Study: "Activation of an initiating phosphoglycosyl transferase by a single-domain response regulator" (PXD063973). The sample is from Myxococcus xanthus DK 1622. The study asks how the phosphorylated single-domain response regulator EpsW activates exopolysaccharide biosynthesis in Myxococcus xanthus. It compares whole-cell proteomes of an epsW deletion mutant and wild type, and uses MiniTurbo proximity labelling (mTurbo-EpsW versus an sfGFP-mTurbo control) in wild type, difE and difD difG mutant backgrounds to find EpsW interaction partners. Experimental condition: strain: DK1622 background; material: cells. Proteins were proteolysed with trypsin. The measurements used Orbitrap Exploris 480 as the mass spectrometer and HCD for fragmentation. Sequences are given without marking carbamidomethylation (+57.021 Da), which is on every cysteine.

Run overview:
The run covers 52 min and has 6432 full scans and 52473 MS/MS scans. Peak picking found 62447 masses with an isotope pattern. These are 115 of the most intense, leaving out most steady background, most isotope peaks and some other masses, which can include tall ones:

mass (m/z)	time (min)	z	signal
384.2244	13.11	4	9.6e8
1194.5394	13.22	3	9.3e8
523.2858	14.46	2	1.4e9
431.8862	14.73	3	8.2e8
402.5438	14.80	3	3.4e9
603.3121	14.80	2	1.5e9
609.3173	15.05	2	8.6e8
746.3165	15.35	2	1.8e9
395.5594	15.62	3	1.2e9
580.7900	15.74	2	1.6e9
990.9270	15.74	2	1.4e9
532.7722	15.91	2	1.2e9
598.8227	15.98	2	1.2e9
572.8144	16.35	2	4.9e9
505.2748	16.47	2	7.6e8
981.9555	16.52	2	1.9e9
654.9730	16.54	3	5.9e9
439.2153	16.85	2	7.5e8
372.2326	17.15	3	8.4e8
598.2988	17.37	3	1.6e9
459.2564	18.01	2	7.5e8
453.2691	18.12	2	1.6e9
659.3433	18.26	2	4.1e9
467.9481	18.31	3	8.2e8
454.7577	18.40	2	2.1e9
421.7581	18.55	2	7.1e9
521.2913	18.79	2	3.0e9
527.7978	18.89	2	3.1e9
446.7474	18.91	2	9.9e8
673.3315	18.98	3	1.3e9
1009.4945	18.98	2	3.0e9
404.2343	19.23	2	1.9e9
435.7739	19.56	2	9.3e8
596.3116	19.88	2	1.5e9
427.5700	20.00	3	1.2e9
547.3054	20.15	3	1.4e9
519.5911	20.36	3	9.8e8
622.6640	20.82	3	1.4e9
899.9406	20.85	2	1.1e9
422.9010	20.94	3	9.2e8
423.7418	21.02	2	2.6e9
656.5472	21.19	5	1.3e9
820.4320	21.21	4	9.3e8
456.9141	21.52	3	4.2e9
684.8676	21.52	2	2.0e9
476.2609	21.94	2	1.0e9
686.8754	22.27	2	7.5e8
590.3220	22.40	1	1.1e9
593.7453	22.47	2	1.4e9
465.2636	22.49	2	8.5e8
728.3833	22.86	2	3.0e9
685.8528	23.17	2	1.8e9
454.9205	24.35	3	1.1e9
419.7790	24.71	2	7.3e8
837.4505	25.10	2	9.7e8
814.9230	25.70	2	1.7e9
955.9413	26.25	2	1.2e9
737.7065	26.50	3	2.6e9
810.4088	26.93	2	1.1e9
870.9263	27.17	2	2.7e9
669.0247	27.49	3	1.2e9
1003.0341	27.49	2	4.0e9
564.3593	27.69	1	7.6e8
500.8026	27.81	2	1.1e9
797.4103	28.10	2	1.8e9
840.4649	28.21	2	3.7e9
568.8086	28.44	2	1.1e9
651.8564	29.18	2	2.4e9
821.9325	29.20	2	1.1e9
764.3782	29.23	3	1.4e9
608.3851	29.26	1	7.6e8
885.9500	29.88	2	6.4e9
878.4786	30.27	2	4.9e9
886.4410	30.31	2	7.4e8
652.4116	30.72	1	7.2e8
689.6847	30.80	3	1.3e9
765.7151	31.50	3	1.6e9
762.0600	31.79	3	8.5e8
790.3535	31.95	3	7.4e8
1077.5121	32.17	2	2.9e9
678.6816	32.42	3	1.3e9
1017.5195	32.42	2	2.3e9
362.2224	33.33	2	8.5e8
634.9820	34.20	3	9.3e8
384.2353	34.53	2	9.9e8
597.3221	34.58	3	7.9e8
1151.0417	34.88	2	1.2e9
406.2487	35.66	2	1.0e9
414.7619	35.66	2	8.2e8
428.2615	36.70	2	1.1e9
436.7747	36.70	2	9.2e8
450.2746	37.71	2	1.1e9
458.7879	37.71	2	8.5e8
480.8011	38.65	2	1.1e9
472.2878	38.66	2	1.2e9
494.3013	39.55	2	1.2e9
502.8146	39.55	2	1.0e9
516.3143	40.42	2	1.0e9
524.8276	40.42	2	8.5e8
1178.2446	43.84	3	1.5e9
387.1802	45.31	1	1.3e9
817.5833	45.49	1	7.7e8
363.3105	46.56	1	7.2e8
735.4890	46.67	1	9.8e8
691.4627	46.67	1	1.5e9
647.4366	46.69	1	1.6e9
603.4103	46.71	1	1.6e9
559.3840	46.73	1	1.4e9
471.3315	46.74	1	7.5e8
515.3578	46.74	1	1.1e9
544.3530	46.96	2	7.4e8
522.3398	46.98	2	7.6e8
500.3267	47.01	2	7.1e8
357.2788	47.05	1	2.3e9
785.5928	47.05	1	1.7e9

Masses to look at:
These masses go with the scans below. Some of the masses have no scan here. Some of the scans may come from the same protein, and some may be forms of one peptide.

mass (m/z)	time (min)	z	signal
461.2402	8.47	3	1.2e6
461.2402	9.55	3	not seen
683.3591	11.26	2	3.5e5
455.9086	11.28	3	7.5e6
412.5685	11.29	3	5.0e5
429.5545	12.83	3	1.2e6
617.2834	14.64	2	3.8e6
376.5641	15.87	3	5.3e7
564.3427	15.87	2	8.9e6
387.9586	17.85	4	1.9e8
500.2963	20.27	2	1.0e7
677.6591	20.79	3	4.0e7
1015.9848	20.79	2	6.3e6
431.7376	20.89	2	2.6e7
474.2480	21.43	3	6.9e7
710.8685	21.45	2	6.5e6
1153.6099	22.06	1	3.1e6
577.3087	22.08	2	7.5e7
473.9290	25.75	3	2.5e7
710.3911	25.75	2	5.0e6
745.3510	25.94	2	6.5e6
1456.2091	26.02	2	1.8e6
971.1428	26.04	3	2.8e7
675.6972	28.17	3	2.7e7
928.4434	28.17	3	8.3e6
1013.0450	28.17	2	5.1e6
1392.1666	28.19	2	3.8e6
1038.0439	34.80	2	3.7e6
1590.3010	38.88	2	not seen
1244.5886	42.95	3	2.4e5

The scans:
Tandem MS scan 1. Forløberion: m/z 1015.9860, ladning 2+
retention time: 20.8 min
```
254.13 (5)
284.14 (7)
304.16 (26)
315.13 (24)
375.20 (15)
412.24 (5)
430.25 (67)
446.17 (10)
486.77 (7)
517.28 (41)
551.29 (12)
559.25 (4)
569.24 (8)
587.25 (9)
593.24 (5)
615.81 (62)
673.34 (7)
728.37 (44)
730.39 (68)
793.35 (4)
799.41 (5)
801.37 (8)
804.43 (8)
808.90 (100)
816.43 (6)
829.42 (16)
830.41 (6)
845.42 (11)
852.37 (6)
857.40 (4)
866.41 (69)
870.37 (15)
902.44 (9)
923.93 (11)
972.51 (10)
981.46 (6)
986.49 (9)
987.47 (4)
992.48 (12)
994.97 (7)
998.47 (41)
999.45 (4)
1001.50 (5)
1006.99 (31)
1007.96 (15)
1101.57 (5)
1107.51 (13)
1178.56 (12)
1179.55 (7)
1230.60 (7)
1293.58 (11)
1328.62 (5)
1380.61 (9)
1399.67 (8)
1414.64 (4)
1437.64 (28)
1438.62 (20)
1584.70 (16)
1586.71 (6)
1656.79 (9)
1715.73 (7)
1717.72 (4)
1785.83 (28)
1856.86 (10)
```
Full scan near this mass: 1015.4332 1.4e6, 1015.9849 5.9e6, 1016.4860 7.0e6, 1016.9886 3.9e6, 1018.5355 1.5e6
Likeliest peptide: LADDSLADEERAQLEEAR
Reliability: very high, 99%
Also possible: none
Source protein: Uncharacterized protein (MXAN_0572, Q1DET2)
Peak labels: 808.90 -> y14++, 866.41 -> y15++, 615.81 -> y10++, 728.37 -> y6-NH3, 1006.99 -> precursor-H2O++, 1785.83 -> b16, 375.20 -> y3, 551.29 -> y9++, 923.93 -> y16++, 1856.86 -> b17, 972.51 -> y8, 1656.79 -> b15, 801.37 -> b8, 1399.67 -> y12-NH3, 1230.60 -> y10, 816.43 -> y7, 1101.57 -> y9, 1328.62 -> y11-NH3, 799.41 -> y7-NH3, 1414.64 -> b13, 857.40 -> y15-H2O++

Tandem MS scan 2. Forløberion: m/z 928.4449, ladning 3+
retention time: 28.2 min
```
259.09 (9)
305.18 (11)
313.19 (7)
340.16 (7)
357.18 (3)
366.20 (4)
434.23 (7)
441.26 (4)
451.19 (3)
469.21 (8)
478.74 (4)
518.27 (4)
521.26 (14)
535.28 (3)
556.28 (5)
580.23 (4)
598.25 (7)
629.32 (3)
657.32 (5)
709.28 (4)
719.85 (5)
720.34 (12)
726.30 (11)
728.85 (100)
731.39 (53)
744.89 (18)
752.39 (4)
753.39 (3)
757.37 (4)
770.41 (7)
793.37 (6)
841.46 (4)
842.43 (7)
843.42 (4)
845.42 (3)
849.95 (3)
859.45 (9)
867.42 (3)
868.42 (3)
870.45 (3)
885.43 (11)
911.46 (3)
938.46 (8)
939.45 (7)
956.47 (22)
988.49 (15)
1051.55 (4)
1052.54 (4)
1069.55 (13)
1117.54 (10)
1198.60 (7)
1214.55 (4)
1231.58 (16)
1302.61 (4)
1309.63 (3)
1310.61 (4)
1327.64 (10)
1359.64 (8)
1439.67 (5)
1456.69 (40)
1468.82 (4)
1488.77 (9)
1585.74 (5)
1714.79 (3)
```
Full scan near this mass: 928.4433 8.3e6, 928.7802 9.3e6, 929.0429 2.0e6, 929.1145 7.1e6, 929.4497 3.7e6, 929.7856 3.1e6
Likeliest peptide: AQLQDTLDAIEEPGANEEQPLSEASK
Reliability: very high, 99%
Also possible: none
Source protein: Uncharacterized protein (MXAN_0572, Q1DET2)
Peak labels: 728.85 -> y14++, 731.39 -> y7, 1456.69 -> y14, 956.47 -> b9, 1231.58 -> y11, 988.49 -> y9, 521.26 -> y5, 1069.55 -> b10, 720.34 -> y14-NH3++, 305.18 -> y3, 885.43 -> b8, 1327.64 -> b12, 1117.54 -> y10, 859.45 -> y8, 259.09 -> EE internal, 938.46 -> b9-H2O, 469.21 -> PGANE internal, 1359.64 -> y13, 434.23 -> y4, 340.16 -> PGAN internal, 842.43 -> y8-NH3, 598.25 -> PGANEE internal, 1198.60 -> b11, 313.19 -> b3, 770.41 -> b7, 793.37 -> y15++, 719.85 -> y14-H2O++, 1439.67 -> y14-NH3, 657.32 -> b6, 1585.74 -> y15, 556.28 -> b5, 1051.55 -> b10-H2O, 1302.61 -> y12, 1310.61 -> b12-NH3, 366.20 -> y7++, 1052.54 -> b10-NH3, 1214.55 -> y11-NH3, 752.39 -> b7-H2O, 357.18 -> LQD internal, 867.42 -> b8-H2O, 1309.63 -> b12-H2O, 1714.79 -> y16

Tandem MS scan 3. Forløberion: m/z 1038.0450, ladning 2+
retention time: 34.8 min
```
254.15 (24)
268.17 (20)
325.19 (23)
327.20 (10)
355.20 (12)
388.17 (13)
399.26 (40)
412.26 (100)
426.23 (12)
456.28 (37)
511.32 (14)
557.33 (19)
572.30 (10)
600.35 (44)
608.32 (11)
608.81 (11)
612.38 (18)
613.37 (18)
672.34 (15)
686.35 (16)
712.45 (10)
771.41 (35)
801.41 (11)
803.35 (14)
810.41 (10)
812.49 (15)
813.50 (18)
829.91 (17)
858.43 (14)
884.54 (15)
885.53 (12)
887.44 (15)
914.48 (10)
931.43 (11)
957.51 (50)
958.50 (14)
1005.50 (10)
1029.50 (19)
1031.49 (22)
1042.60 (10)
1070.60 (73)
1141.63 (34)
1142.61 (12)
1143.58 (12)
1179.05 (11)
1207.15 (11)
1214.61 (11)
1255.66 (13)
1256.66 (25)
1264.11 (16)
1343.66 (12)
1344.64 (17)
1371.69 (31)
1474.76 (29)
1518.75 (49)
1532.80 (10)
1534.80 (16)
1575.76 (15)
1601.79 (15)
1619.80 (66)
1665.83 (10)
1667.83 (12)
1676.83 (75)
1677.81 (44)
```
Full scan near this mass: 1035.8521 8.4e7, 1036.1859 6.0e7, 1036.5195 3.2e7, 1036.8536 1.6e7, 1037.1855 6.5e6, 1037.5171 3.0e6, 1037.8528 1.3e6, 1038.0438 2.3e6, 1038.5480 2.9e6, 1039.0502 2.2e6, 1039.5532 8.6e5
Likeliest peptide: RAAQGTSVSVIADDFTGPVAL
Reliability: very high, 99%
Also possible: none
Source protein: Large ribosomal subunit protein uL10 (rplJ, Q1D7U5)
Peak labels: 1676.83 -> b17, 1070.60 -> b11, 1619.80 -> b16, 957.51 -> b10, 1518.75 -> b15, 399.26 -> y4, 456.28 -> y5, 771.41 -> b8, 1141.63 -> b12, 1371.69 -> b14, 1256.66 -> b13, 254.15 -> GPV internal, 325.19 -> GPVA internal, 268.17 -> PVA internal, 557.33 -> y6, 829.91 -> b17-H2O++, 686.35 -> b14++, 887.44 -> b18++, 672.34 -> b7, 1601.79 -> b16-H2O, 858.43 -> b9, 355.20 -> TGPV internal, 801.41 -> y8-H2O, 1005.50 -> y10, 1042.60 -> a11, 810.41 -> b16++

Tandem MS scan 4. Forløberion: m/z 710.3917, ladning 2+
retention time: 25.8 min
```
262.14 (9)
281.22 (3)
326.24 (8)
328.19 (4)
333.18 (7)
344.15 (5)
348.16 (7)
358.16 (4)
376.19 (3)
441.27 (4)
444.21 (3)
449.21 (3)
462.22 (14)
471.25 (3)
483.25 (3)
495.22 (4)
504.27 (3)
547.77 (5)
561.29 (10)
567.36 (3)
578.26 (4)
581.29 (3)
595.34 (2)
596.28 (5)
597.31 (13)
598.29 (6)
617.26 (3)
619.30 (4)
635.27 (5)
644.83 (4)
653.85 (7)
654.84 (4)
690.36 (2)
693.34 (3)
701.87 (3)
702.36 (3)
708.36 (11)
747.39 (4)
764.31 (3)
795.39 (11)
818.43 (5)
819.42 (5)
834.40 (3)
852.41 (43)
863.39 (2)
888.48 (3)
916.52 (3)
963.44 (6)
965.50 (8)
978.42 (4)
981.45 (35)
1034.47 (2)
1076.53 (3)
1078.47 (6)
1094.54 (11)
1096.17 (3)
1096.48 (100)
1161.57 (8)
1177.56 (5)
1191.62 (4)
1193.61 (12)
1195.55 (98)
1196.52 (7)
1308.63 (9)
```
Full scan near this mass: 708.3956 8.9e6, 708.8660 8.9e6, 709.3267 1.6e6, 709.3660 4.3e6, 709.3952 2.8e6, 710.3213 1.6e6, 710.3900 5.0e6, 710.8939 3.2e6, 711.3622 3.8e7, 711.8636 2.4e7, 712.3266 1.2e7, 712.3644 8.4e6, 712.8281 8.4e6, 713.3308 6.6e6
Likeliest peptide: ILVEFAKDIEDK
Reliability: very high, 99%
Also possible: none
Source protein: Large ribosomal subunit protein uL10 (rplJ, Q1D7U5)
Peak labels: 597.31 -> y10++, 1193.61 -> y10, 1094.54 -> y9, 262.14 -> y2, 326.24 -> b3, 965.50 -> y8, 653.85 -> y11++, 818.43 -> y7, 547.77 -> y9++, 747.39 -> y6, 619.30 -> y5, 483.25 -> y8++, 916.52 -> b8, 1076.53 -> y9-H2O, 504.27 -> y4
Further peaks fit a co-eluting peptide: LLVDEGSFVEDAK/2 at m/z 711.36, with 333.18 -> y3, 441.27 -> b4, 462.22 -> y4, 561.29 -> y5, 708.36 -> y6, 795.39 -> y7, 852.41 -> y8, 981.45 -> y9, 1096.48 -> y10, 1195.55 -> y11, 1308.63 -> y12

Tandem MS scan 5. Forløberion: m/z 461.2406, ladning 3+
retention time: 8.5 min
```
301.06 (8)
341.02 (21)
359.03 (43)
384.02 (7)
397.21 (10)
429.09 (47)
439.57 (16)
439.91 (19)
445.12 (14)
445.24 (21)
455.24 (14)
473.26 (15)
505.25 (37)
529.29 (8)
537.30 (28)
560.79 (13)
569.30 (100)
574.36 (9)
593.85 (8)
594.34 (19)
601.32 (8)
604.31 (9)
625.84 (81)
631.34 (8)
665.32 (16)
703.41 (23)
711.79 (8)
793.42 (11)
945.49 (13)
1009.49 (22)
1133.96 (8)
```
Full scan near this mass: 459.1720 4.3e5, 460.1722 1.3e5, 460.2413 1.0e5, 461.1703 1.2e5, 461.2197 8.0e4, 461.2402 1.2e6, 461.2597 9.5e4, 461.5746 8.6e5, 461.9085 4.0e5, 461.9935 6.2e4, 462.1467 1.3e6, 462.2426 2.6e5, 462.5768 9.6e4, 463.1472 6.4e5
Likeliest peptide: MLKSEKEEM[+15.9949]IK
Reliability: very high, 99%
Also possible: none
Source protein: Large ribosomal subunit protein uL10 (rplJ, Q1D7U5)
Peak labels: 569.30 -> y9++, 625.84 -> y10++, 505.25 -> y8++, 537.30 -> y9-CH4SO++, 1009.49 -> y8, 439.91 -> precursor-CH4SO+++, 665.32 -> y5, 455.24 -> precursor-H2O+++, 945.49 -> y8-CH4SO, 793.42 -> y6, 397.21 -> y6++, 601.32 -> y5-CH4SO

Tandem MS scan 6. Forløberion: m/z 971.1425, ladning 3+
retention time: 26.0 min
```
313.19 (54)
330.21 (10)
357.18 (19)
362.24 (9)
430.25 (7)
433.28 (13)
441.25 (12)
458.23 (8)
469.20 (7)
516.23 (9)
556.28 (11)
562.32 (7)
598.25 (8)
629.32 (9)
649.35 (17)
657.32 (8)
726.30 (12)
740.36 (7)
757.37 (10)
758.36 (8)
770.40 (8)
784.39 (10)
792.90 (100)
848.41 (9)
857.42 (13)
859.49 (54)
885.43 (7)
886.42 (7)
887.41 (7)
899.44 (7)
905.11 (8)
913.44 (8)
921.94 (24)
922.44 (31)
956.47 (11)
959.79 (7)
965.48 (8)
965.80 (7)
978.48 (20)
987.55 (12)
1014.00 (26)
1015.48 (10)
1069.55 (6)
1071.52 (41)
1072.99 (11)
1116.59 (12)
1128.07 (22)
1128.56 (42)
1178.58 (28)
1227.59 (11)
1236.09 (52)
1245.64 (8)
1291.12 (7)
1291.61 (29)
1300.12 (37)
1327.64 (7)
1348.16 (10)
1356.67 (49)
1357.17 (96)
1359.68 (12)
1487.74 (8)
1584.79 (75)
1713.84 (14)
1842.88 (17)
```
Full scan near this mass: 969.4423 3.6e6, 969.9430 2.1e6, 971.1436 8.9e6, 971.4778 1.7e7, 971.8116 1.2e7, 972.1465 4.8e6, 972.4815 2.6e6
Relative to scan 2, this peptide measures about 128.09 Da heavier. Shared peaks include scan 2's b3, b5, b6, b7, b8, b9, b10 and b12. Moved by the same mass, divided by the ion's charge: that scan's y3 to 433.28 (y4 here), y4 to 562.32 (y5 here), y5 to 649.35 (y6 here), y7 to 859.49 (y8 here), y7++ to 430.25 (y8++ here).
Likeliest peptide: AQLQDTLDAIEEPGANEEQPLSEASKK
Reliability: very high, 99%
Also possible: none
Source protein: Uncharacterized protein (MXAN_0572, Q1DET2)
Peak labels: 792.90 -> y15++, 1357.17 -> y25++ 13C, 1584.79 -> y15, 859.49 -> y8, 313.19 -> b3, 1236.09 -> y23++, 1356.67 -> y25++, 1071.52 -> y20++, 1300.12 -> y24++, 922.44 -> y17++ 13C, 1291.61 -> y24-NH3++, 1178.58 -> y22++, 1014.00 -> y19++, 921.94 -> y17++, 1128.07 -> y21++, 978.48 -> y18++, 357.18 -> LQD internal, 649.35 -> y6, 1842.88 -> y17, 1713.84 -> y16, 857.42 -> y16++, 433.28 -> y4, 1359.68 -> y12, 1116.59 -> y10, 987.55 -> y9, 1227.59 -> y23-NH3++, 556.28 -> b5, 956.47 -> b9, 1348.16 -> y25-NH3++, 784.39 -> y15-NH3++, 848.41 -> y16-H2O++, 362.24 -> y3, 458.23 -> LQDT internal, 657.32 -> b6, 1245.64 -> y11, 598.25 -> PGANEE internal, 1487.74 -> y14, 913.44 -> y17-NH3++, 770.40 -> b7, 965.48 -> precursor-NH3+++, 1291.12 -> y24-H2O++, 430.25 -> y8++, 562.32 -> y5, 1327.64 -> b12, 885.43 -> b8, 469.20 -> PGANE internal, 1069.55 -> b10

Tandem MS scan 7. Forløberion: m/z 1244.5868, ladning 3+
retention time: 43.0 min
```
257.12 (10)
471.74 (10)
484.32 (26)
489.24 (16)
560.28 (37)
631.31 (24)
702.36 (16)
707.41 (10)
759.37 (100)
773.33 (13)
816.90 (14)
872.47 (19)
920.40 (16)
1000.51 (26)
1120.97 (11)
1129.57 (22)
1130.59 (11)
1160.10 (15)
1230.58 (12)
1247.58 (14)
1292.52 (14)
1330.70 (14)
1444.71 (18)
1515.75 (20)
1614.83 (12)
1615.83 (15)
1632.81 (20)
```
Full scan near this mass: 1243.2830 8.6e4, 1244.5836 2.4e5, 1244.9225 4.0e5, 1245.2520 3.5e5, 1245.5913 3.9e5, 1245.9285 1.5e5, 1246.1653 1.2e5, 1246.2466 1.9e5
Likeliest peptide: AQGMSPAEFQSITTTVYASM[+15.9949]VADSLEQIGAAAEQGR
Reliability: low, 55%
Also possible: AQGM[+15.9949]SPAEFQSITTTVYASMVADSLEQIGAAAEQGR (very low, 30%)
The site of the modification is ambiguous.
Source protein: Uncharacterized protein (MXAN_0572, Q1DET2)
Peak labels for the first candidate: 759.37 -> y8, 560.28 -> y5, 1000.51 -> y10, 631.31 -> y6, 1129.57 -> y11, 1515.75 -> y15, 872.47 -> y9, 1444.71 -> y14, 702.36 -> y7, 489.24 -> y4, 1615.83 -> y16 13C, 1247.58 -> b12, 1614.83 -> y16, 257.12 -> b3

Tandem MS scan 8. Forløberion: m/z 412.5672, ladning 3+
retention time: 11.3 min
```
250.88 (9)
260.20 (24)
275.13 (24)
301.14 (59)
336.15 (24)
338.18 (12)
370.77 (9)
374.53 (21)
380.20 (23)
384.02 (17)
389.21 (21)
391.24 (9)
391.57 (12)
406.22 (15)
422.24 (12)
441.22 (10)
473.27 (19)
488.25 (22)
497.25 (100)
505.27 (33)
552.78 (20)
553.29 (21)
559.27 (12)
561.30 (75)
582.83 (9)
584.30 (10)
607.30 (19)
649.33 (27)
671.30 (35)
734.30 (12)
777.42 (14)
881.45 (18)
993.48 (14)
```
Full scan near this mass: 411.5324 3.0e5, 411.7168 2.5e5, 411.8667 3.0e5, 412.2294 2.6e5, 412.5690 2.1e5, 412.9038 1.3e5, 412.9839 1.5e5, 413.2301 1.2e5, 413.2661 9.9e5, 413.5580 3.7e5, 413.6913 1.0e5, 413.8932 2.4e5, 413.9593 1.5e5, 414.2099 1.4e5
Likeliest peptide: LKSEKEEMIK picked at isotope +1
Reliability: high, 90%
Also possible: none
Source protein: Large ribosomal subunit protein uL10 (rplJ, Q1D7U5)
Peak labels: 497.25 -> y8++, 561.30 -> y9++, 649.33 -> y5, 260.20 -> y2, 380.20 -> y6-H2O++, 488.25 -> b8++, 553.29 -> y9-NH3++ 13C, 389.21 -> y6++, 374.53 -> y9+++, 552.78 -> y9-NH3++, 473.27 -> KSEK internal, 406.22 -> precursor-H2O+++, 777.42 -> y6, 993.48 -> y8, 391.24 -> y3

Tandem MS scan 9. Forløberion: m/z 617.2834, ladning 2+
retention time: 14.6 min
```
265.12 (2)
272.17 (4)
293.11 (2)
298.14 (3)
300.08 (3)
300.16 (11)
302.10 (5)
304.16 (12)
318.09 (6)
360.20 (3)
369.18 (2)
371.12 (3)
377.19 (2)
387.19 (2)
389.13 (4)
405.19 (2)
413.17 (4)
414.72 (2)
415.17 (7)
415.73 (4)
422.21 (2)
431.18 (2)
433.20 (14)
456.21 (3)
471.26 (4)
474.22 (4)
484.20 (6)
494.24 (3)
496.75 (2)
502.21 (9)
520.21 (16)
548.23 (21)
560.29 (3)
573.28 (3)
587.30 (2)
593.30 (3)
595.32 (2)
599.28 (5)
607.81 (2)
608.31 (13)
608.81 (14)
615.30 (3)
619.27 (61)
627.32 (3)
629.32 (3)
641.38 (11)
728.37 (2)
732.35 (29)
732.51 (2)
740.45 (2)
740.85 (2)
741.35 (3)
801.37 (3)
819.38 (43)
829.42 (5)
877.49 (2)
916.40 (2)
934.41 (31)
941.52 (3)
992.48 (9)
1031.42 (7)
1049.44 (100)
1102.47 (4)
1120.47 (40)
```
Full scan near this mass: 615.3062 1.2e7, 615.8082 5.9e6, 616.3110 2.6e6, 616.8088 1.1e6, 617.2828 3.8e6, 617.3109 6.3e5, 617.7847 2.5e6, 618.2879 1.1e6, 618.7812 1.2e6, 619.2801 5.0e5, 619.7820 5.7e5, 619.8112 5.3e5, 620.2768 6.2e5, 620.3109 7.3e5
Likeliest peptide: LADDSLADEER
Reliability: very high, 99%
Also possible: none
Source protein: Uncharacterized protein (MXAN_0572, Q1DET2)
Peak labels: 1049.44 -> y9, 619.27 -> y5, 819.38 -> y7, 1120.47 -> y10, 934.41 -> y8, 732.35 -> y6, 548.23 -> y4, 433.20 -> y3, 304.16 -> y2, 300.16 -> b3, 502.21 -> b5, 1031.42 -> y9-H2O, 484.20 -> b5-H2O, 318.09 -> DDS internal, 302.10 -> ADD internal, 474.22 -> a5, 389.13 -> ADDS internal, 1102.47 -> y10-H2O, 300.08 -> DDS-H2O internal, 615.30 -> b6, 587.30 -> a6, 431.18 -> DDSL internal, 916.40 -> y8-H2O

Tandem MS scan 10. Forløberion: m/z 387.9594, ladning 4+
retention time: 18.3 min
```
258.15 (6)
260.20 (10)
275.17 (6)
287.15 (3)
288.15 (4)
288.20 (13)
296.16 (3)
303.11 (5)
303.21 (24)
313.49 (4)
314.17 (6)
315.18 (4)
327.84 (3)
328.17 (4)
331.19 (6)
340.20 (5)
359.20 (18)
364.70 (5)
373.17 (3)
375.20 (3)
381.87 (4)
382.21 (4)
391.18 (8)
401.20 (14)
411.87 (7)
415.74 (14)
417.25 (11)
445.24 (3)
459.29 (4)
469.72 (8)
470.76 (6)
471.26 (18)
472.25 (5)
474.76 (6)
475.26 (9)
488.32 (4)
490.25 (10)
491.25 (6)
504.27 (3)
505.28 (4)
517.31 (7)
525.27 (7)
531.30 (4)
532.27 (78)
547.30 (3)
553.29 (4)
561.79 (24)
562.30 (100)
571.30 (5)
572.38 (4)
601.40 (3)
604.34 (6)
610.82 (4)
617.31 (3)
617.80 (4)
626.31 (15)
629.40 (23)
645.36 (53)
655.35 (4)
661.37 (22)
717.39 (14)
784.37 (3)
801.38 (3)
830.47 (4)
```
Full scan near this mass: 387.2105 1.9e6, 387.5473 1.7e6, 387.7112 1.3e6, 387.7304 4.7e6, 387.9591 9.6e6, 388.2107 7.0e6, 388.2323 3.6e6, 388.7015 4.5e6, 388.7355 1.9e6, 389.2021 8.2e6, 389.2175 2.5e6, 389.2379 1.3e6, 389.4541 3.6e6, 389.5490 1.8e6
Likeliest peptide: KMMVTQLAEVDKR
Reliability: high, 85%
Also possible: ALLEAIHPEDRER (very low, 5%)
Another sequence also explains some of the peaks.
Source protein: Uncharacterized protein (MXAN_0572, Q1DET2)
Peak labels for the first candidate: 645.36 -> y11++, 303.21 -> y2, 471.26 -> y8-NH3++, 359.20 -> y6++, 717.39 -> y6, 415.74 -> y7++, 490.25 -> b4, 391.18 -> b3, 517.31 -> y4, 314.17 -> LAE internal, 470.76 -> y8-H2O++, 571.30 -> y10-NH3++, 830.47 -> y7, 287.15 -> b5-H2O++, 296.16 -> b5++, 373.17 -> b3-H2O

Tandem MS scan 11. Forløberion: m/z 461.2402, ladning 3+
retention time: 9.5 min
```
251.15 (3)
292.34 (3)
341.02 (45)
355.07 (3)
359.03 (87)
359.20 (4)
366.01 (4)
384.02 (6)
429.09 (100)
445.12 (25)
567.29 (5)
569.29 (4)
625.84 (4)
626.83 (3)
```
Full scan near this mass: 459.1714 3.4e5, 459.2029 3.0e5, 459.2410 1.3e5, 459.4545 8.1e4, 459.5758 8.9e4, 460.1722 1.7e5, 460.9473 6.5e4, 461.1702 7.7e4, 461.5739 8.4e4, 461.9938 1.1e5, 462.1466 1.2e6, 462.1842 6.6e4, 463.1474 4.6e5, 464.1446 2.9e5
Likeliest peptide: MLKSEKEEM[+15.9949]IK
Reliability: high, 90%
Also possible: none
Source protein: Large ribosomal subunit protein uL10 (rplJ, Q1D7U5)
Peak labels: 569.29 -> y9++, 359.20 -> b6++, 625.84 -> y10++

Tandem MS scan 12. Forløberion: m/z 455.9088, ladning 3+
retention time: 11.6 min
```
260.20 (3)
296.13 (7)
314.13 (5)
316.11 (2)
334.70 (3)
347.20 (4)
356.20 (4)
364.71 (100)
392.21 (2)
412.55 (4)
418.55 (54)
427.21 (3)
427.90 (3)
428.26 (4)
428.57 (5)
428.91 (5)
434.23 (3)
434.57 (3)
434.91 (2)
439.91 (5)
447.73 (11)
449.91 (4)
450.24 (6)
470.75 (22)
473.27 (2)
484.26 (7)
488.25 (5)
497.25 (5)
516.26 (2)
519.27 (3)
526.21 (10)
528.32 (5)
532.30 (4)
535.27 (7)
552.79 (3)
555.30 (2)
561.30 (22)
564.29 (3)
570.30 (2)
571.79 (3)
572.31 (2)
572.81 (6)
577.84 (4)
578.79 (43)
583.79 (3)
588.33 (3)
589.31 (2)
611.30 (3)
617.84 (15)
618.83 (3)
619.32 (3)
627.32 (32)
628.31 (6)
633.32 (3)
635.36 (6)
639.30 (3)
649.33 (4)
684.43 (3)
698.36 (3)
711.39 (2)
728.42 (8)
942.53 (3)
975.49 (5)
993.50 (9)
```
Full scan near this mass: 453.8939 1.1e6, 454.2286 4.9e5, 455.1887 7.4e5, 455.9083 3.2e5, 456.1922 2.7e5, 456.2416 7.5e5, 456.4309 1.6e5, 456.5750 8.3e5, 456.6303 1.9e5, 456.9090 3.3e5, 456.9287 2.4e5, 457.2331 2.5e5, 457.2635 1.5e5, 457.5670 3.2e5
Compared with scan 5, this peptide measures about 16.00 Da lighter. Shifted by that mass, divided by the ion's charge: scan 5's y5 to 649.33, y8 to 993.50, y8++ to 497.25, y9++ to 561.30, y10++ to 617.84.
Likeliest peptide: MLKSEKEEMIK
Reliability: very high, 99%
Also possible: none
Source protein: Large ribosomal subunit protein uL10 (rplJ, Q1D7U5)
Peak labels: 561.30 -> y9++, 617.84 -> y10++, 993.50 -> y8, 450.24 -> precursor-NH3+++, 488.25 -> b8++, 497.25 -> y8++, 975.49 -> b8, 449.91 -> precursor-H2O+++, 356.20 -> b3-NH3, 649.33 -> y5, 260.20 -> y2, 552.79 -> y9-NH3++, 589.31 -> b5

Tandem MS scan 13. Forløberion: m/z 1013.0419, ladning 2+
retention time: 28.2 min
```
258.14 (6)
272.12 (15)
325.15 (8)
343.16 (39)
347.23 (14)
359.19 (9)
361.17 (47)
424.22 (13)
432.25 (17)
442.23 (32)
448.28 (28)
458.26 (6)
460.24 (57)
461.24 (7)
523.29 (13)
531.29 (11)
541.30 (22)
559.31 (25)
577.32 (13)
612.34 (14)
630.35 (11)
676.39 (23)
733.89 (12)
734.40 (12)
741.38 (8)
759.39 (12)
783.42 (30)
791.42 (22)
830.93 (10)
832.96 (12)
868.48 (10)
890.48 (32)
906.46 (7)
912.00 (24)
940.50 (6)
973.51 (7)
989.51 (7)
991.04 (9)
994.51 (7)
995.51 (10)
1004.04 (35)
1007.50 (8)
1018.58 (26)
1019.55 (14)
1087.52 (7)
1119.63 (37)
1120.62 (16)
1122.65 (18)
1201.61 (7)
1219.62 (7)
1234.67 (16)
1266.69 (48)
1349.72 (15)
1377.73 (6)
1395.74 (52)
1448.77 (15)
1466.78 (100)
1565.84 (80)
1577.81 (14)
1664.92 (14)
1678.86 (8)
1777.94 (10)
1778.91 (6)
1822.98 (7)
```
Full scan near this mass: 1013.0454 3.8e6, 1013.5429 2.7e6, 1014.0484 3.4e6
Likeliest peptide: TTSAVVAEFTKVDVETVTK
Reliability: very high, 99%
Also possible: none
Source protein: Large ribosomal subunit protein uL10 (rplJ, Q1D7U5)
Peak labels: 1466.78 -> y13, 1565.84 -> y14, 460.24 -> b5, 1395.74 -> y12, 1266.69 -> y11, 361.17 -> b4, 343.16 -> b4-H2O, 1119.63 -> y10, 1004.04 -> precursor-H2O++, 442.23 -> b5-H2O, 890.48 -> y8, 783.42 -> y14++, 448.28 -> y4, 1018.58 -> y9, 559.31 -> b6, 912.00 -> y17++, 676.39 -> y6, 541.30 -> b6-H2O, 791.42 -> y7, 432.25 -> a5, 1234.67 -> b12, 272.12 -> b3-H2O, 1448.77 -> b14, 1577.81 -> b15, 347.23 -> y3, 612.34 -> b7-H2O, 1664.92 -> y15, 577.32 -> y5, 832.96 -> y15++, 759.39 -> b8, 734.40 -> y13++ 13C, 733.89 -> y13++, 630.35 -> b7, 868.48 -> y16++, 830.93 -> b16-H2O++, 1777.94 -> b17, 359.19 -> TSAV internal, 1678.86 -> b16, 1007.50 -> b10, 741.38 -> b8-H2O, 906.46 -> b9, 1822.98 -> y17, 258.14 -> SAV internal, 1377.73 -> y12-H2O

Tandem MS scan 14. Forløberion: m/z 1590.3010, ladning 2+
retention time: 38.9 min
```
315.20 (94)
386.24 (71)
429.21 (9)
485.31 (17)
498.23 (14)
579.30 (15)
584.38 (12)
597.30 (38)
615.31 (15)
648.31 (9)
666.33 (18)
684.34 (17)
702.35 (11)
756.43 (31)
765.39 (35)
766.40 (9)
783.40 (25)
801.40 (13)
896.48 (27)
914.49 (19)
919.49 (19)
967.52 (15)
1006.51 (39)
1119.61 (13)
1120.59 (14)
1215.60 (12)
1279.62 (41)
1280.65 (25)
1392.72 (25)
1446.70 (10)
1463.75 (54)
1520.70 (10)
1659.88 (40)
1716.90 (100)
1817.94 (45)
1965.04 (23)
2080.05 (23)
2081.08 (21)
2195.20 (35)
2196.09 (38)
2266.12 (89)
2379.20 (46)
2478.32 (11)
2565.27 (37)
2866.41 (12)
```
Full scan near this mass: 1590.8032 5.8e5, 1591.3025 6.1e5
Likeliest peptide: AAQGTSVSVIADDFTGPVALCISYGDVVAPAK
Reliability: very high, 99%
Also possible: none
Source protein: Large ribosomal subunit protein uL10 (rplJ, Q1D7U5)
Peak labels: 1716.90 -> y17, 315.20 -> y3, 2266.12 -> y22, 386.24 -> y4, 1463.75 -> y14, 2379.20 -> y23, 1817.94 -> y18, 1279.62 -> y12, 1659.88 -> y16, 1006.51 -> y10, 597.30 -> b7-H2O, 2565.27 -> y25, 756.43 -> y8, 896.48 -> b10-H2O, 1392.72 -> y13, 783.40 -> b9-H2O, 1965.04 -> y19, 2080.05 -> y20, 919.49 -> y9, 914.49 -> b10, 485.31 -> y5, 684.34 -> b8-H2O, 615.31 -> b7, 967.52 -> b11-H2O, 498.23 -> b6-H2O, 801.40 -> b9, 1119.61 -> y11, 584.38 -> y6, 1215.60 -> b13, 702.35 -> b8, 1520.70 -> b16, 1446.70 -> b15-NH3, 429.21 -> b5

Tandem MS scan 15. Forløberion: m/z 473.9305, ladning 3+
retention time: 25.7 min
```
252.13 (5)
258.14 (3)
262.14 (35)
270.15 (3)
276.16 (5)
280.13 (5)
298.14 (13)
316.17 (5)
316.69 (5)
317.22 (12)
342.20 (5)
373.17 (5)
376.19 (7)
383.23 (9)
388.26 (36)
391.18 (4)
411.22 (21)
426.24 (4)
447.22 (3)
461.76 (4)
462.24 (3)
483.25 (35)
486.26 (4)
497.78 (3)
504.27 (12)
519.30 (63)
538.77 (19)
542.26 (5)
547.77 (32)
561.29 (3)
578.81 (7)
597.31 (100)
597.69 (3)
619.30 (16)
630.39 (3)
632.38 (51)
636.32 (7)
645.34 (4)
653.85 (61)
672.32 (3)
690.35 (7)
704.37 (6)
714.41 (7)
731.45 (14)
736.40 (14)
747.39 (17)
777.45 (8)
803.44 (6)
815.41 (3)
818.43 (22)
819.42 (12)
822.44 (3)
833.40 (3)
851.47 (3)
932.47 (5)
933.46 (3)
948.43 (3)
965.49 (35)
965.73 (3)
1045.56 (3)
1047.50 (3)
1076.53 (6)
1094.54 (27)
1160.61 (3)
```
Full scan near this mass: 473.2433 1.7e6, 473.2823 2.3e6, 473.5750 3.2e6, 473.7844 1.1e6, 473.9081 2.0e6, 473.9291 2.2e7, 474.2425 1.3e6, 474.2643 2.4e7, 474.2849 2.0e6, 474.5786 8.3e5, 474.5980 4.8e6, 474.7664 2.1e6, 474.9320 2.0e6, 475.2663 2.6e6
Same neutral mass as scan 4, in a different charge state and at about the same time. Shared peaks include that scan's y6, y7, y8, y8++, y9, y9++, y10++ and y11++.
Likeliest peptide: ILVEFAKDIEDK
Reliability: very high, 99%
Also possible: none
Source protein: Large ribosomal subunit protein uL10 (rplJ, Q1D7U5)
Peak labels: 597.31 -> y10++, 653.85 -> y11++, 965.49 -> y8, 262.14 -> y2, 483.25 -> y8++, 547.77 -> y9++, 1094.54 -> y9, 818.43 -> y7, 538.77 -> y9-H2O++, 747.39 -> y6, 619.30 -> y5, 504.27 -> y4, 376.19 -> VEF internal, 1076.53 -> y9-H2O, 342.20 -> LVE internal, 373.17 -> y3-H2O, 391.18 -> y3, 486.26 -> y4-H2O, 447.22 -> VEFA internal, 462.24 -> FAKD internal

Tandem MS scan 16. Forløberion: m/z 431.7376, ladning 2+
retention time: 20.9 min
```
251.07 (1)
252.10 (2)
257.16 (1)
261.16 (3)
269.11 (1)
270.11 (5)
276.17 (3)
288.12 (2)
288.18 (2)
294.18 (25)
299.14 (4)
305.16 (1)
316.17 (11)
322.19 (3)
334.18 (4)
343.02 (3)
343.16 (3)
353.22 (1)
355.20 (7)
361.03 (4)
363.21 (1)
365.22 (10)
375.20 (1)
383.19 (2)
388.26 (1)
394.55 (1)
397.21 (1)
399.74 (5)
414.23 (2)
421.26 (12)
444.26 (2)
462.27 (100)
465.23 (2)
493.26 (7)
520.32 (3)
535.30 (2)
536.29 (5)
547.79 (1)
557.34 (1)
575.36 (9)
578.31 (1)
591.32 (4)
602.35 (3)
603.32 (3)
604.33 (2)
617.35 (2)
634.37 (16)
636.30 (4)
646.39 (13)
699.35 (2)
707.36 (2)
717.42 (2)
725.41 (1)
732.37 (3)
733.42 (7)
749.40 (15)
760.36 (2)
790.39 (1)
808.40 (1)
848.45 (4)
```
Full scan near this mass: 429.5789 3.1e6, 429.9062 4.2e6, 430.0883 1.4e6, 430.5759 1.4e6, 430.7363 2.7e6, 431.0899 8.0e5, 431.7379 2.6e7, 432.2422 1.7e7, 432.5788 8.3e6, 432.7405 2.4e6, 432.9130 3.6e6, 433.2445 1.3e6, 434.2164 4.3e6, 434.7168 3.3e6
Likeliest peptide: ESALPAFK
Reliability: very high, 99%
Also possible: none
Source protein: Uncharacterized protein (MXAN_0572, Q1DET2)
Peak labels: 462.27 -> y4, 294.18 -> y2, 646.39 -> y6, 316.17 -> PAF internal, 365.22 -> y3, 575.36 -> y5, 733.42 -> y7, 270.11 -> b3-H2O, 276.17 -> y2-H2O, 444.26 -> y4-H2O, 383.19 -> b4-H2O, 288.12 -> b3, 288.18 -> y5++, 353.22 -> ALPA internal
Further peaks fit a co-eluting peptide: LDNVVFR/2 at m/z 431.74, with 322.19 -> y2, 343.16 -> b3, 421.26 -> y3, 520.32 -> y4, 634.37 -> y5, 749.40 -> y6

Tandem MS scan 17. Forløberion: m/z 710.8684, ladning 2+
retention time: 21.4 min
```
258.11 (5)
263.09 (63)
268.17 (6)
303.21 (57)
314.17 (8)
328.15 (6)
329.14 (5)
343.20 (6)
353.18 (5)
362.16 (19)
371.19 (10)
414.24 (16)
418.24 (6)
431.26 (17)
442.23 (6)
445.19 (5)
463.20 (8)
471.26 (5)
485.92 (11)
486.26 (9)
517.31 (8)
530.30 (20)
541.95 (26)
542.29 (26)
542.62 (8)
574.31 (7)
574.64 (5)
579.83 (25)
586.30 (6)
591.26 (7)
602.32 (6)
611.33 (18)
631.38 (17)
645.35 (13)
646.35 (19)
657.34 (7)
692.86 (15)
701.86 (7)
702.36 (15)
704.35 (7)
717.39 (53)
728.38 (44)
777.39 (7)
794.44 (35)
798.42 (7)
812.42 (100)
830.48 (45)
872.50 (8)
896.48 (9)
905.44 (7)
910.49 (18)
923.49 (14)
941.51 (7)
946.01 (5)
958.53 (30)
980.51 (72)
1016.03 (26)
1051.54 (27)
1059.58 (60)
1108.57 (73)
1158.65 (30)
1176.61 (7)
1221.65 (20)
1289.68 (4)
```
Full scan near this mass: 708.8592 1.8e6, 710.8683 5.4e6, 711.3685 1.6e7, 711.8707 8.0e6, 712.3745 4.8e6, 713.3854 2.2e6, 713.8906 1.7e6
Compared with scan 10, this peptide measures about 128.09 Da lighter. Recurring here: that scan's y2, y4, y6, y7 and y11++. Shifted by that mass: that scan's b3 to 263.09 (b2 here), b4 to 362.16 (b3 here).
Likeliest peptide: MMVTQLAEVDKR
Reliability: very high, 99%
Also possible: none
Source protein: Uncharacterized protein (MXAN_0572, Q1DET2)
Peak labels: 263.09 -> b2, 1059.58 -> y9, 303.21 -> y2, 717.39 -> y6, 830.48 -> y7, 958.53 -> y8, 1158.65 -> y10, 579.83 -> y10++, 530.30 -> y9++, 362.16 -> b3, 646.35 -> y5, 414.24 -> TQLA internal, 702.36 -> precursor-NH3++, 645.35 -> y11++, 517.31 -> y4, 463.20 -> b4, 701.86 -> precursor-H2O++, 941.51 -> y8-NH3, 591.26 -> b5, 704.35 -> b6, 418.24 -> y3, 343.20 -> TQL internal, 445.19 -> b4-H2O, 471.26 -> y8-NH3++
Further peaks fit a co-eluting peptide: AELGAGEYTVQVGK/2 at m/z 711.37, with 314.17 -> b3, 371.19 -> b4, 431.26 -> y4, 442.23 -> b5, 631.38 -> y6, 794.44 -> y7, 923.49 -> y8, 980.51 -> y9, 1051.54 -> y10, 1108.57 -> y11, 1221.65 -> y12

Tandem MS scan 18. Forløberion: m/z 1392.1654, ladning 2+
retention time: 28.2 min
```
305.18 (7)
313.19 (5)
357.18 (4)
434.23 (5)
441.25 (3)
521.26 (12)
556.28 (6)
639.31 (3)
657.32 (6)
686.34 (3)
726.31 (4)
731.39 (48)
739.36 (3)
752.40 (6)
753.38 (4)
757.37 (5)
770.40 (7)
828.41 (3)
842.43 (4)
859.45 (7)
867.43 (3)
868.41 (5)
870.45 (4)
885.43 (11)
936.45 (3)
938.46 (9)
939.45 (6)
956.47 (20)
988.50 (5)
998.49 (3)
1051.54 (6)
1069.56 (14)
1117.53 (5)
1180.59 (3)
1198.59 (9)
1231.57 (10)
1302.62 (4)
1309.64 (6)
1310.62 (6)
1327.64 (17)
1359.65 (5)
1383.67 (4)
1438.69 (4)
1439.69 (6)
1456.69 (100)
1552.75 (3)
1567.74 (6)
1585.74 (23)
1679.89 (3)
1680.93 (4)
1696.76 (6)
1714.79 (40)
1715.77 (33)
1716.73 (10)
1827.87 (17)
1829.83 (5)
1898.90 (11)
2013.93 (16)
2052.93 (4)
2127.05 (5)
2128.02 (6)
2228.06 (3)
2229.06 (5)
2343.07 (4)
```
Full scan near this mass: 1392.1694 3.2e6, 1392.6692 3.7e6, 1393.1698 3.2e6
Same neutral mass as scan 2, in a different charge state and at about the same time. Recurring here: scan 2's y9, y10, y11, y12, y13, y14, y15 and y16.
Likeliest peptide: AQLQDTLDAIEEPGANEEQPLSEASK
Reliability: very high, 99%
Also possible: none
Source protein: Uncharacterized protein (MXAN_0572, Q1DET2)
Peak labels: 1456.69 -> y14, 731.39 -> y7, 1714.79 -> y16, 1585.74 -> y15, 956.47 -> b9, 1827.87 -> y17, 1327.64 -> b12, 2013.93 -> y19, 1069.56 -> b10, 521.26 -> y5, 885.43 -> b8, 1898.90 -> y18, 1231.57 -> y11, 1198.59 -> b11, 938.46 -> b9-H2O, 859.45 -> y8, 305.18 -> y3, 770.40 -> b7, 1696.76 -> y16-H2O, 1310.62 -> b12-NH3, 1309.64 -> b12-H2O, 1439.69 -> y14-H2O 13C, 1051.54 -> b10-H2O, 752.40 -> b7-H2O, 1567.74 -> y15-H2O, 556.28 -> b5, 939.45 -> b9-NH3, 657.32 -> b6, 434.23 -> y4, 1117.53 -> y10, 988.50 -> y9, 1359.65 -> y13, 313.19 -> b3, 868.41 -> b8-NH3, 2229.06 -> y21 13C, 2343.07 -> y22, 1438.69 -> y14-H2O, 2052.93 -> b19, 842.43 -> y8-NH3, 357.18 -> LQD internal, 1383.67 -> precursor-NH3++, 753.38 -> b7-NH3, 1302.62 -> y12, 639.31 -> b6-H2O, 867.43 -> b8-H2O, 441.25 -> b4, 2228.06 -> y21, 1180.59 -> b11-H2O, 1552.75 -> b15

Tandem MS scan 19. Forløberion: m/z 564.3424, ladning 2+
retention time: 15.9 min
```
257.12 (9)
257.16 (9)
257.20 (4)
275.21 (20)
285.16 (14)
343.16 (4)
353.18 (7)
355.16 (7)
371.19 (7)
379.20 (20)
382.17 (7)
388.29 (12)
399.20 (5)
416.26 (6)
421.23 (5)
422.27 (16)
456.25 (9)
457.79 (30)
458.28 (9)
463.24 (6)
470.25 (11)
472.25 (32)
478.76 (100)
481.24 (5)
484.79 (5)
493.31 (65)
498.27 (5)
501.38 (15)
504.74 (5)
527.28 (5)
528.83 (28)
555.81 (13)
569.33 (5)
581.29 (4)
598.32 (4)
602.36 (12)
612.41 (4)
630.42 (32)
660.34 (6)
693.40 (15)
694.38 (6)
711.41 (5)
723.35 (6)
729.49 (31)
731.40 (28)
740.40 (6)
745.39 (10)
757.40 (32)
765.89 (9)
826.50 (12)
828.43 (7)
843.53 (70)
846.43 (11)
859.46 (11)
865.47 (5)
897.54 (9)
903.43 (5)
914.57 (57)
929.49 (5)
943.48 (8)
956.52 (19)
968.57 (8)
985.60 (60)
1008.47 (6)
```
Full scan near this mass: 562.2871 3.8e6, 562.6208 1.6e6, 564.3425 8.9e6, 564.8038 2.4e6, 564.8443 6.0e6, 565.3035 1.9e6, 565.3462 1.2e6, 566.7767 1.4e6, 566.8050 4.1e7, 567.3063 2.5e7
Likeliest peptide: AAAANVELLKK
Reliability: very high, 99%
Also possible: none
Source protein: Uncharacterized protein (MXAN_0572, Q1DET2)
Peak labels: 843.53 -> y7, 493.31 -> y9++, 985.60 -> y9, 914.57 -> y8, 630.42 -> y5, 729.49 -> y6, 457.79 -> y8++, 528.83 -> y10++, 275.21 -> y2, 422.27 -> y7++, 501.38 -> y4, 285.16 -> b4, 826.50 -> y7-NH3, 388.29 -> y3, 257.16 -> a4, 897.54 -> y8-NH3, 456.25 -> NVEL internal, 257.12 -> AAN internal, 968.57 -> y9-NH3, 740.40 -> b8, 484.79 -> y9-NH3++, 498.27 -> b6, 481.24 -> b6-NH3, 399.20 -> b5, 612.41 -> y5-H2O, 343.16 -> NVE internal, 257.20 -> y2-H2O

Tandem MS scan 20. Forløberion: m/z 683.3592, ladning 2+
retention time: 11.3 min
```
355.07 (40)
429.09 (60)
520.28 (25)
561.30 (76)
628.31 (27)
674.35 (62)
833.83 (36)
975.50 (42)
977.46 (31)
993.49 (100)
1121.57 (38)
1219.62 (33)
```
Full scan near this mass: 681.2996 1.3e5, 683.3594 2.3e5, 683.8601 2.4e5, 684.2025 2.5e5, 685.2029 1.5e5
The same neutral mass as scan 12, in a different charge state and at about the same time. Recurring here: that scan's b8, y8 and y9++.
Likeliest peptide: MLKSEKEEMIK
Reliability: very high, 99%
Also possible: none
Source protein: Large ribosomal subunit protein uL10 (rplJ, Q1D7U5)
Peak labels: 993.49 -> y8, 561.30 -> y9++, 674.35 -> precursor-H2O++, 975.50 -> b8, 1121.57 -> y9, 1219.62 -> b10, 520.28 -> y4

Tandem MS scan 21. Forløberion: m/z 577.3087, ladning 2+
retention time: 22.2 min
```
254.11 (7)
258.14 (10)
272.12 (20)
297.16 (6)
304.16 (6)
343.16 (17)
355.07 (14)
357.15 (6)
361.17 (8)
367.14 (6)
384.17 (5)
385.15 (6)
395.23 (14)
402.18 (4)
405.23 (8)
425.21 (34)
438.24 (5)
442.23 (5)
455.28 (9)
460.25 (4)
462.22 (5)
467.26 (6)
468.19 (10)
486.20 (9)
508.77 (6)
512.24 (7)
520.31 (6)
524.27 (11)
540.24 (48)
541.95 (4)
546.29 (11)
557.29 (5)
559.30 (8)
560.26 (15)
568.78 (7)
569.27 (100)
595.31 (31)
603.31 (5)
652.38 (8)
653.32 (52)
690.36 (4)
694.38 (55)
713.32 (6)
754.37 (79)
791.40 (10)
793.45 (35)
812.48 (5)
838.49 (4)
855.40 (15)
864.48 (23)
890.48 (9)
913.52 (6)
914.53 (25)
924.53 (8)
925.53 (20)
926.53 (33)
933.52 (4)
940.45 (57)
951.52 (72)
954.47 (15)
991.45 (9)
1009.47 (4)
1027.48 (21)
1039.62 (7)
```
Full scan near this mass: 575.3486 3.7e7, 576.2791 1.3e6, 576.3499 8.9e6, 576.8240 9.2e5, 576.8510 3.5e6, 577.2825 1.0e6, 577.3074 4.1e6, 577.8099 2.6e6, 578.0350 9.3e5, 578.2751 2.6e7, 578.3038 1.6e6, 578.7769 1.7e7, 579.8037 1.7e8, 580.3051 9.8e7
Relative to scan 13, the neutral mass is about 871.47 Da lighter. Shared peaks include that scan's b4 and b5. Shifted by that mass: that scan's y11 to 395.23 (y3 here), y12 to 524.27 (y4 here), y13 to 595.31 (y5 here), y14 to 694.38 (y6 here), y15 to 793.45 (y7 here).
Likeliest peptide: TTSAVVAEFTK
Reliability: very high, 99%
Also possible: none
Source protein: Large ribosomal subunit protein uL10 (rplJ, Q1D7U5)
Peak labels: 951.52 -> y9, 694.38 -> y6, 793.45 -> y7, 595.31 -> y5, 864.48 -> y8, 272.12 -> b3-H2O, 343.16 -> b4-H2O, 395.23 -> y3, 524.27 -> y4, 258.14 -> SAV internal, 361.17 -> b4, 442.23 -> b5-H2O, 460.25 -> b5

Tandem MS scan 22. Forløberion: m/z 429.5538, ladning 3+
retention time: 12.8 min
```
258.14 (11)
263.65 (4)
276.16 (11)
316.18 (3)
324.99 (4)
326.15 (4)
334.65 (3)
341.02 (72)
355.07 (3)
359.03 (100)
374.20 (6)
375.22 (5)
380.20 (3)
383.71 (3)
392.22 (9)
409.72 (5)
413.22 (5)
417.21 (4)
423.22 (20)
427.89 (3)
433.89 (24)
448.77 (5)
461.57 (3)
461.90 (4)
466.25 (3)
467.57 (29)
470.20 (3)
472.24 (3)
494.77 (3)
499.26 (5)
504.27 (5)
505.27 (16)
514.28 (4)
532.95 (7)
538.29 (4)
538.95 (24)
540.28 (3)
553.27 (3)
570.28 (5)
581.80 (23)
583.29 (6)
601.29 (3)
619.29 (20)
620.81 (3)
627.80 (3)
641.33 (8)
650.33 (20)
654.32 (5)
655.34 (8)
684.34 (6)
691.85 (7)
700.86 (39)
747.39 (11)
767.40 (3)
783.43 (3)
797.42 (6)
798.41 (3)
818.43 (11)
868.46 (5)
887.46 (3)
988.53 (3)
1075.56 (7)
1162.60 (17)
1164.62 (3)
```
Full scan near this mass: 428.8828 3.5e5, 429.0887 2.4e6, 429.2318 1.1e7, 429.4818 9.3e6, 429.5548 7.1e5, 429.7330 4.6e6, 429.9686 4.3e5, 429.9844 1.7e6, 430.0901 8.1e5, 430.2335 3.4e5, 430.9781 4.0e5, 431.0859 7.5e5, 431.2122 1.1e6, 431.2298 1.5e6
Likeliest peptide: EEMIKELHEK picked at isotope +1
Reliability: high, 90%
Also possible: none
Source protein: Large ribosomal subunit protein uL10 (rplJ, Q1D7U5)
Peak labels: 423.22 -> precursor-H2O+++, 258.14 -> y2-H2O, 276.16 -> y2, 392.22 -> y6++, 655.34 -> y5, 413.22 -> y3, 448.77 -> y7++, 514.28 -> y8++, 263.65 -> y4++, 383.71 -> y6-NH3++, 783.43 -> y6

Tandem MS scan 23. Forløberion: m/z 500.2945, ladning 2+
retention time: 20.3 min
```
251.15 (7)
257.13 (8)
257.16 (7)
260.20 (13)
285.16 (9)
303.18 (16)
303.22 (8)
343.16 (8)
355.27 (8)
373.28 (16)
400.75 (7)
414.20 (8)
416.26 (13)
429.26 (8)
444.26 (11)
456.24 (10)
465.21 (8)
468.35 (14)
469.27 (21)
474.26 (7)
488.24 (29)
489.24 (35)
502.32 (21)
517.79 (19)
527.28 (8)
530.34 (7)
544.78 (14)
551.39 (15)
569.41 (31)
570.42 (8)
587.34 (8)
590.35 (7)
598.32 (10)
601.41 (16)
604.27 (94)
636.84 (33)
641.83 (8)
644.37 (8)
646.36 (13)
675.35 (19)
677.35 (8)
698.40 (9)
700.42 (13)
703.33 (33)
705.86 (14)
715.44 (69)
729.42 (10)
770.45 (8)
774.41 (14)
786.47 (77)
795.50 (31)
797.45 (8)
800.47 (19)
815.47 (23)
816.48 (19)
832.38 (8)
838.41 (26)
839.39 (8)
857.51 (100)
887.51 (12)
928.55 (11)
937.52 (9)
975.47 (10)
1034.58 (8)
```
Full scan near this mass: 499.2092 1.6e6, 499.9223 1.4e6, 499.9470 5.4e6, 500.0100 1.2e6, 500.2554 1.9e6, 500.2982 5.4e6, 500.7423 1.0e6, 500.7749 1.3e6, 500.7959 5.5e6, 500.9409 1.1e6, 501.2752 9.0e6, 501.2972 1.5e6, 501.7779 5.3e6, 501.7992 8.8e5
Relative to scan 19, the neutral mass is about 128.10 Da lighter. The peaks in common include scan 19's b4. Moved by the same mass: scan 19's y3 to 260.20 (y2 here), y4 to 373.28 (y3 here), y5 to 502.32 (y4 here), y7 to 715.44 (y6 here), y8 to 786.47 (y7 here).
Likeliest peptide: AAAANVELLK
Reliability: very high, 99%
Also possible: none
Source protein: Uncharacterized protein (MXAN_0572, Q1DET2)
Peak labels: 857.51 -> y8, 786.47 -> y7, 715.44 -> y6, 502.32 -> y4, 373.28 -> y3, 260.20 -> y2, 928.55 -> y9, 285.16 -> b4, 414.20 -> ANVE internal, 355.27 -> y3-H2O, 257.13 -> AAN internal, 343.16 -> NVE internal, 429.26 -> y8++, 257.16 -> a4

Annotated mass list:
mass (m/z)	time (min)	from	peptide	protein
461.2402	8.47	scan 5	MLKSEKEEM[+15.9949]IK	rplJ
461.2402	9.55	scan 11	MLKSEKEEM[+15.9949]IK	rplJ
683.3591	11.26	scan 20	MLKSEKEEMIK	rplJ
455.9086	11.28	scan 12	MLKSEKEEMIK	rplJ
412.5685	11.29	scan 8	LKSEKEEMIK picked at isotope +1	rplJ
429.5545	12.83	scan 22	EEMIKELHEK picked at isotope +1	rplJ
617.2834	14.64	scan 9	LADDSLADEER	Uncharacterized protein (Q1DET2)
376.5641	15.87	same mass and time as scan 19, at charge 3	AAAANVELLKK	Uncharacterized protein (Q1DET2)
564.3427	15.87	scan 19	AAAANVELLKK	Uncharacterized protein (Q1DET2)
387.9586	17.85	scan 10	KMMVTQLAEVDKR	Uncharacterized protein (Q1DET2)
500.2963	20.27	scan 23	AAAANVELLK	Uncharacterized protein (Q1DET2)
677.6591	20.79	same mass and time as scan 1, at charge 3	LADDSLADEERAQLEEAR	Uncharacterized protein (Q1DET2)
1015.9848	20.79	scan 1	LADDSLADEERAQLEEAR	Uncharacterized protein (Q1DET2)
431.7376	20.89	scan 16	ESALPAFK	Uncharacterized protein (Q1DET2)
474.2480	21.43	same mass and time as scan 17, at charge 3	MMVTQLAEVDKR	Uncharacterized protein (Q1DET2)
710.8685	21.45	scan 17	MMVTQLAEVDKR	Uncharacterized protein (Q1DET2)
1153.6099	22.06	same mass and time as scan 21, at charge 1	TTSAVVAEFTK	rplJ
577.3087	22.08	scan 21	TTSAVVAEFTK	rplJ
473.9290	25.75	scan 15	ILVEFAKDIEDK	rplJ
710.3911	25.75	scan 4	ILVEFAKDIEDK	rplJ
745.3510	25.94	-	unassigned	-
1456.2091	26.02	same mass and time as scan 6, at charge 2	AQLQDTLDAIEEPGANEEQPLSEASKK	Uncharacterized protein (Q1DET2)
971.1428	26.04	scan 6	AQLQDTLDAIEEPGANEEQPLSEASKK	Uncharacterized protein (Q1DET2)
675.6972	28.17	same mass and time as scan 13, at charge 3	TTSAVVAEFTKVDVETVTK	rplJ
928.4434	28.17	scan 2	AQLQDTLDAIEEPGANEEQPLSEASK	Uncharacterized protein (Q1DET2)
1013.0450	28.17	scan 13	TTSAVVAEFTKVDVETVTK	rplJ
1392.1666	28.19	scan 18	AQLQDTLDAIEEPGANEEQPLSEASK	Uncharacterized protein (Q1DET2)
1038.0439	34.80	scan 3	RAAQGTSVSVIADDFTGPVAL	rplJ
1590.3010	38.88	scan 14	AAQGTSVSVIADDFTGPVALCISYGDVVAPAK	rplJ
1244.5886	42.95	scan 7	AQGMSPAEFQSITTTVYASM[+15.9949]VADSLEQIGAAAEQGR (site uncertain)	Uncharacterized protein (Q1DET2)

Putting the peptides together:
- Scans 1, 2, 6, 7, 9, 10, 16, 17, 18, 19 and 23: 10 peptides of Uncharacterized protein (MXAN_0572, Q1DET2). These scans cover residues 84-91 and 141-245 of its 276 residues.
- Scans 3, 4, 5, 8, 11, 12, 13, 14, 15, 20, 21 and 22: 8 peptides of Large ribosomal subunit protein uL10 (rplJ, Q1D7U5). These scans cover residues 1-16, 20-38 and 60-104 of its 173 residues.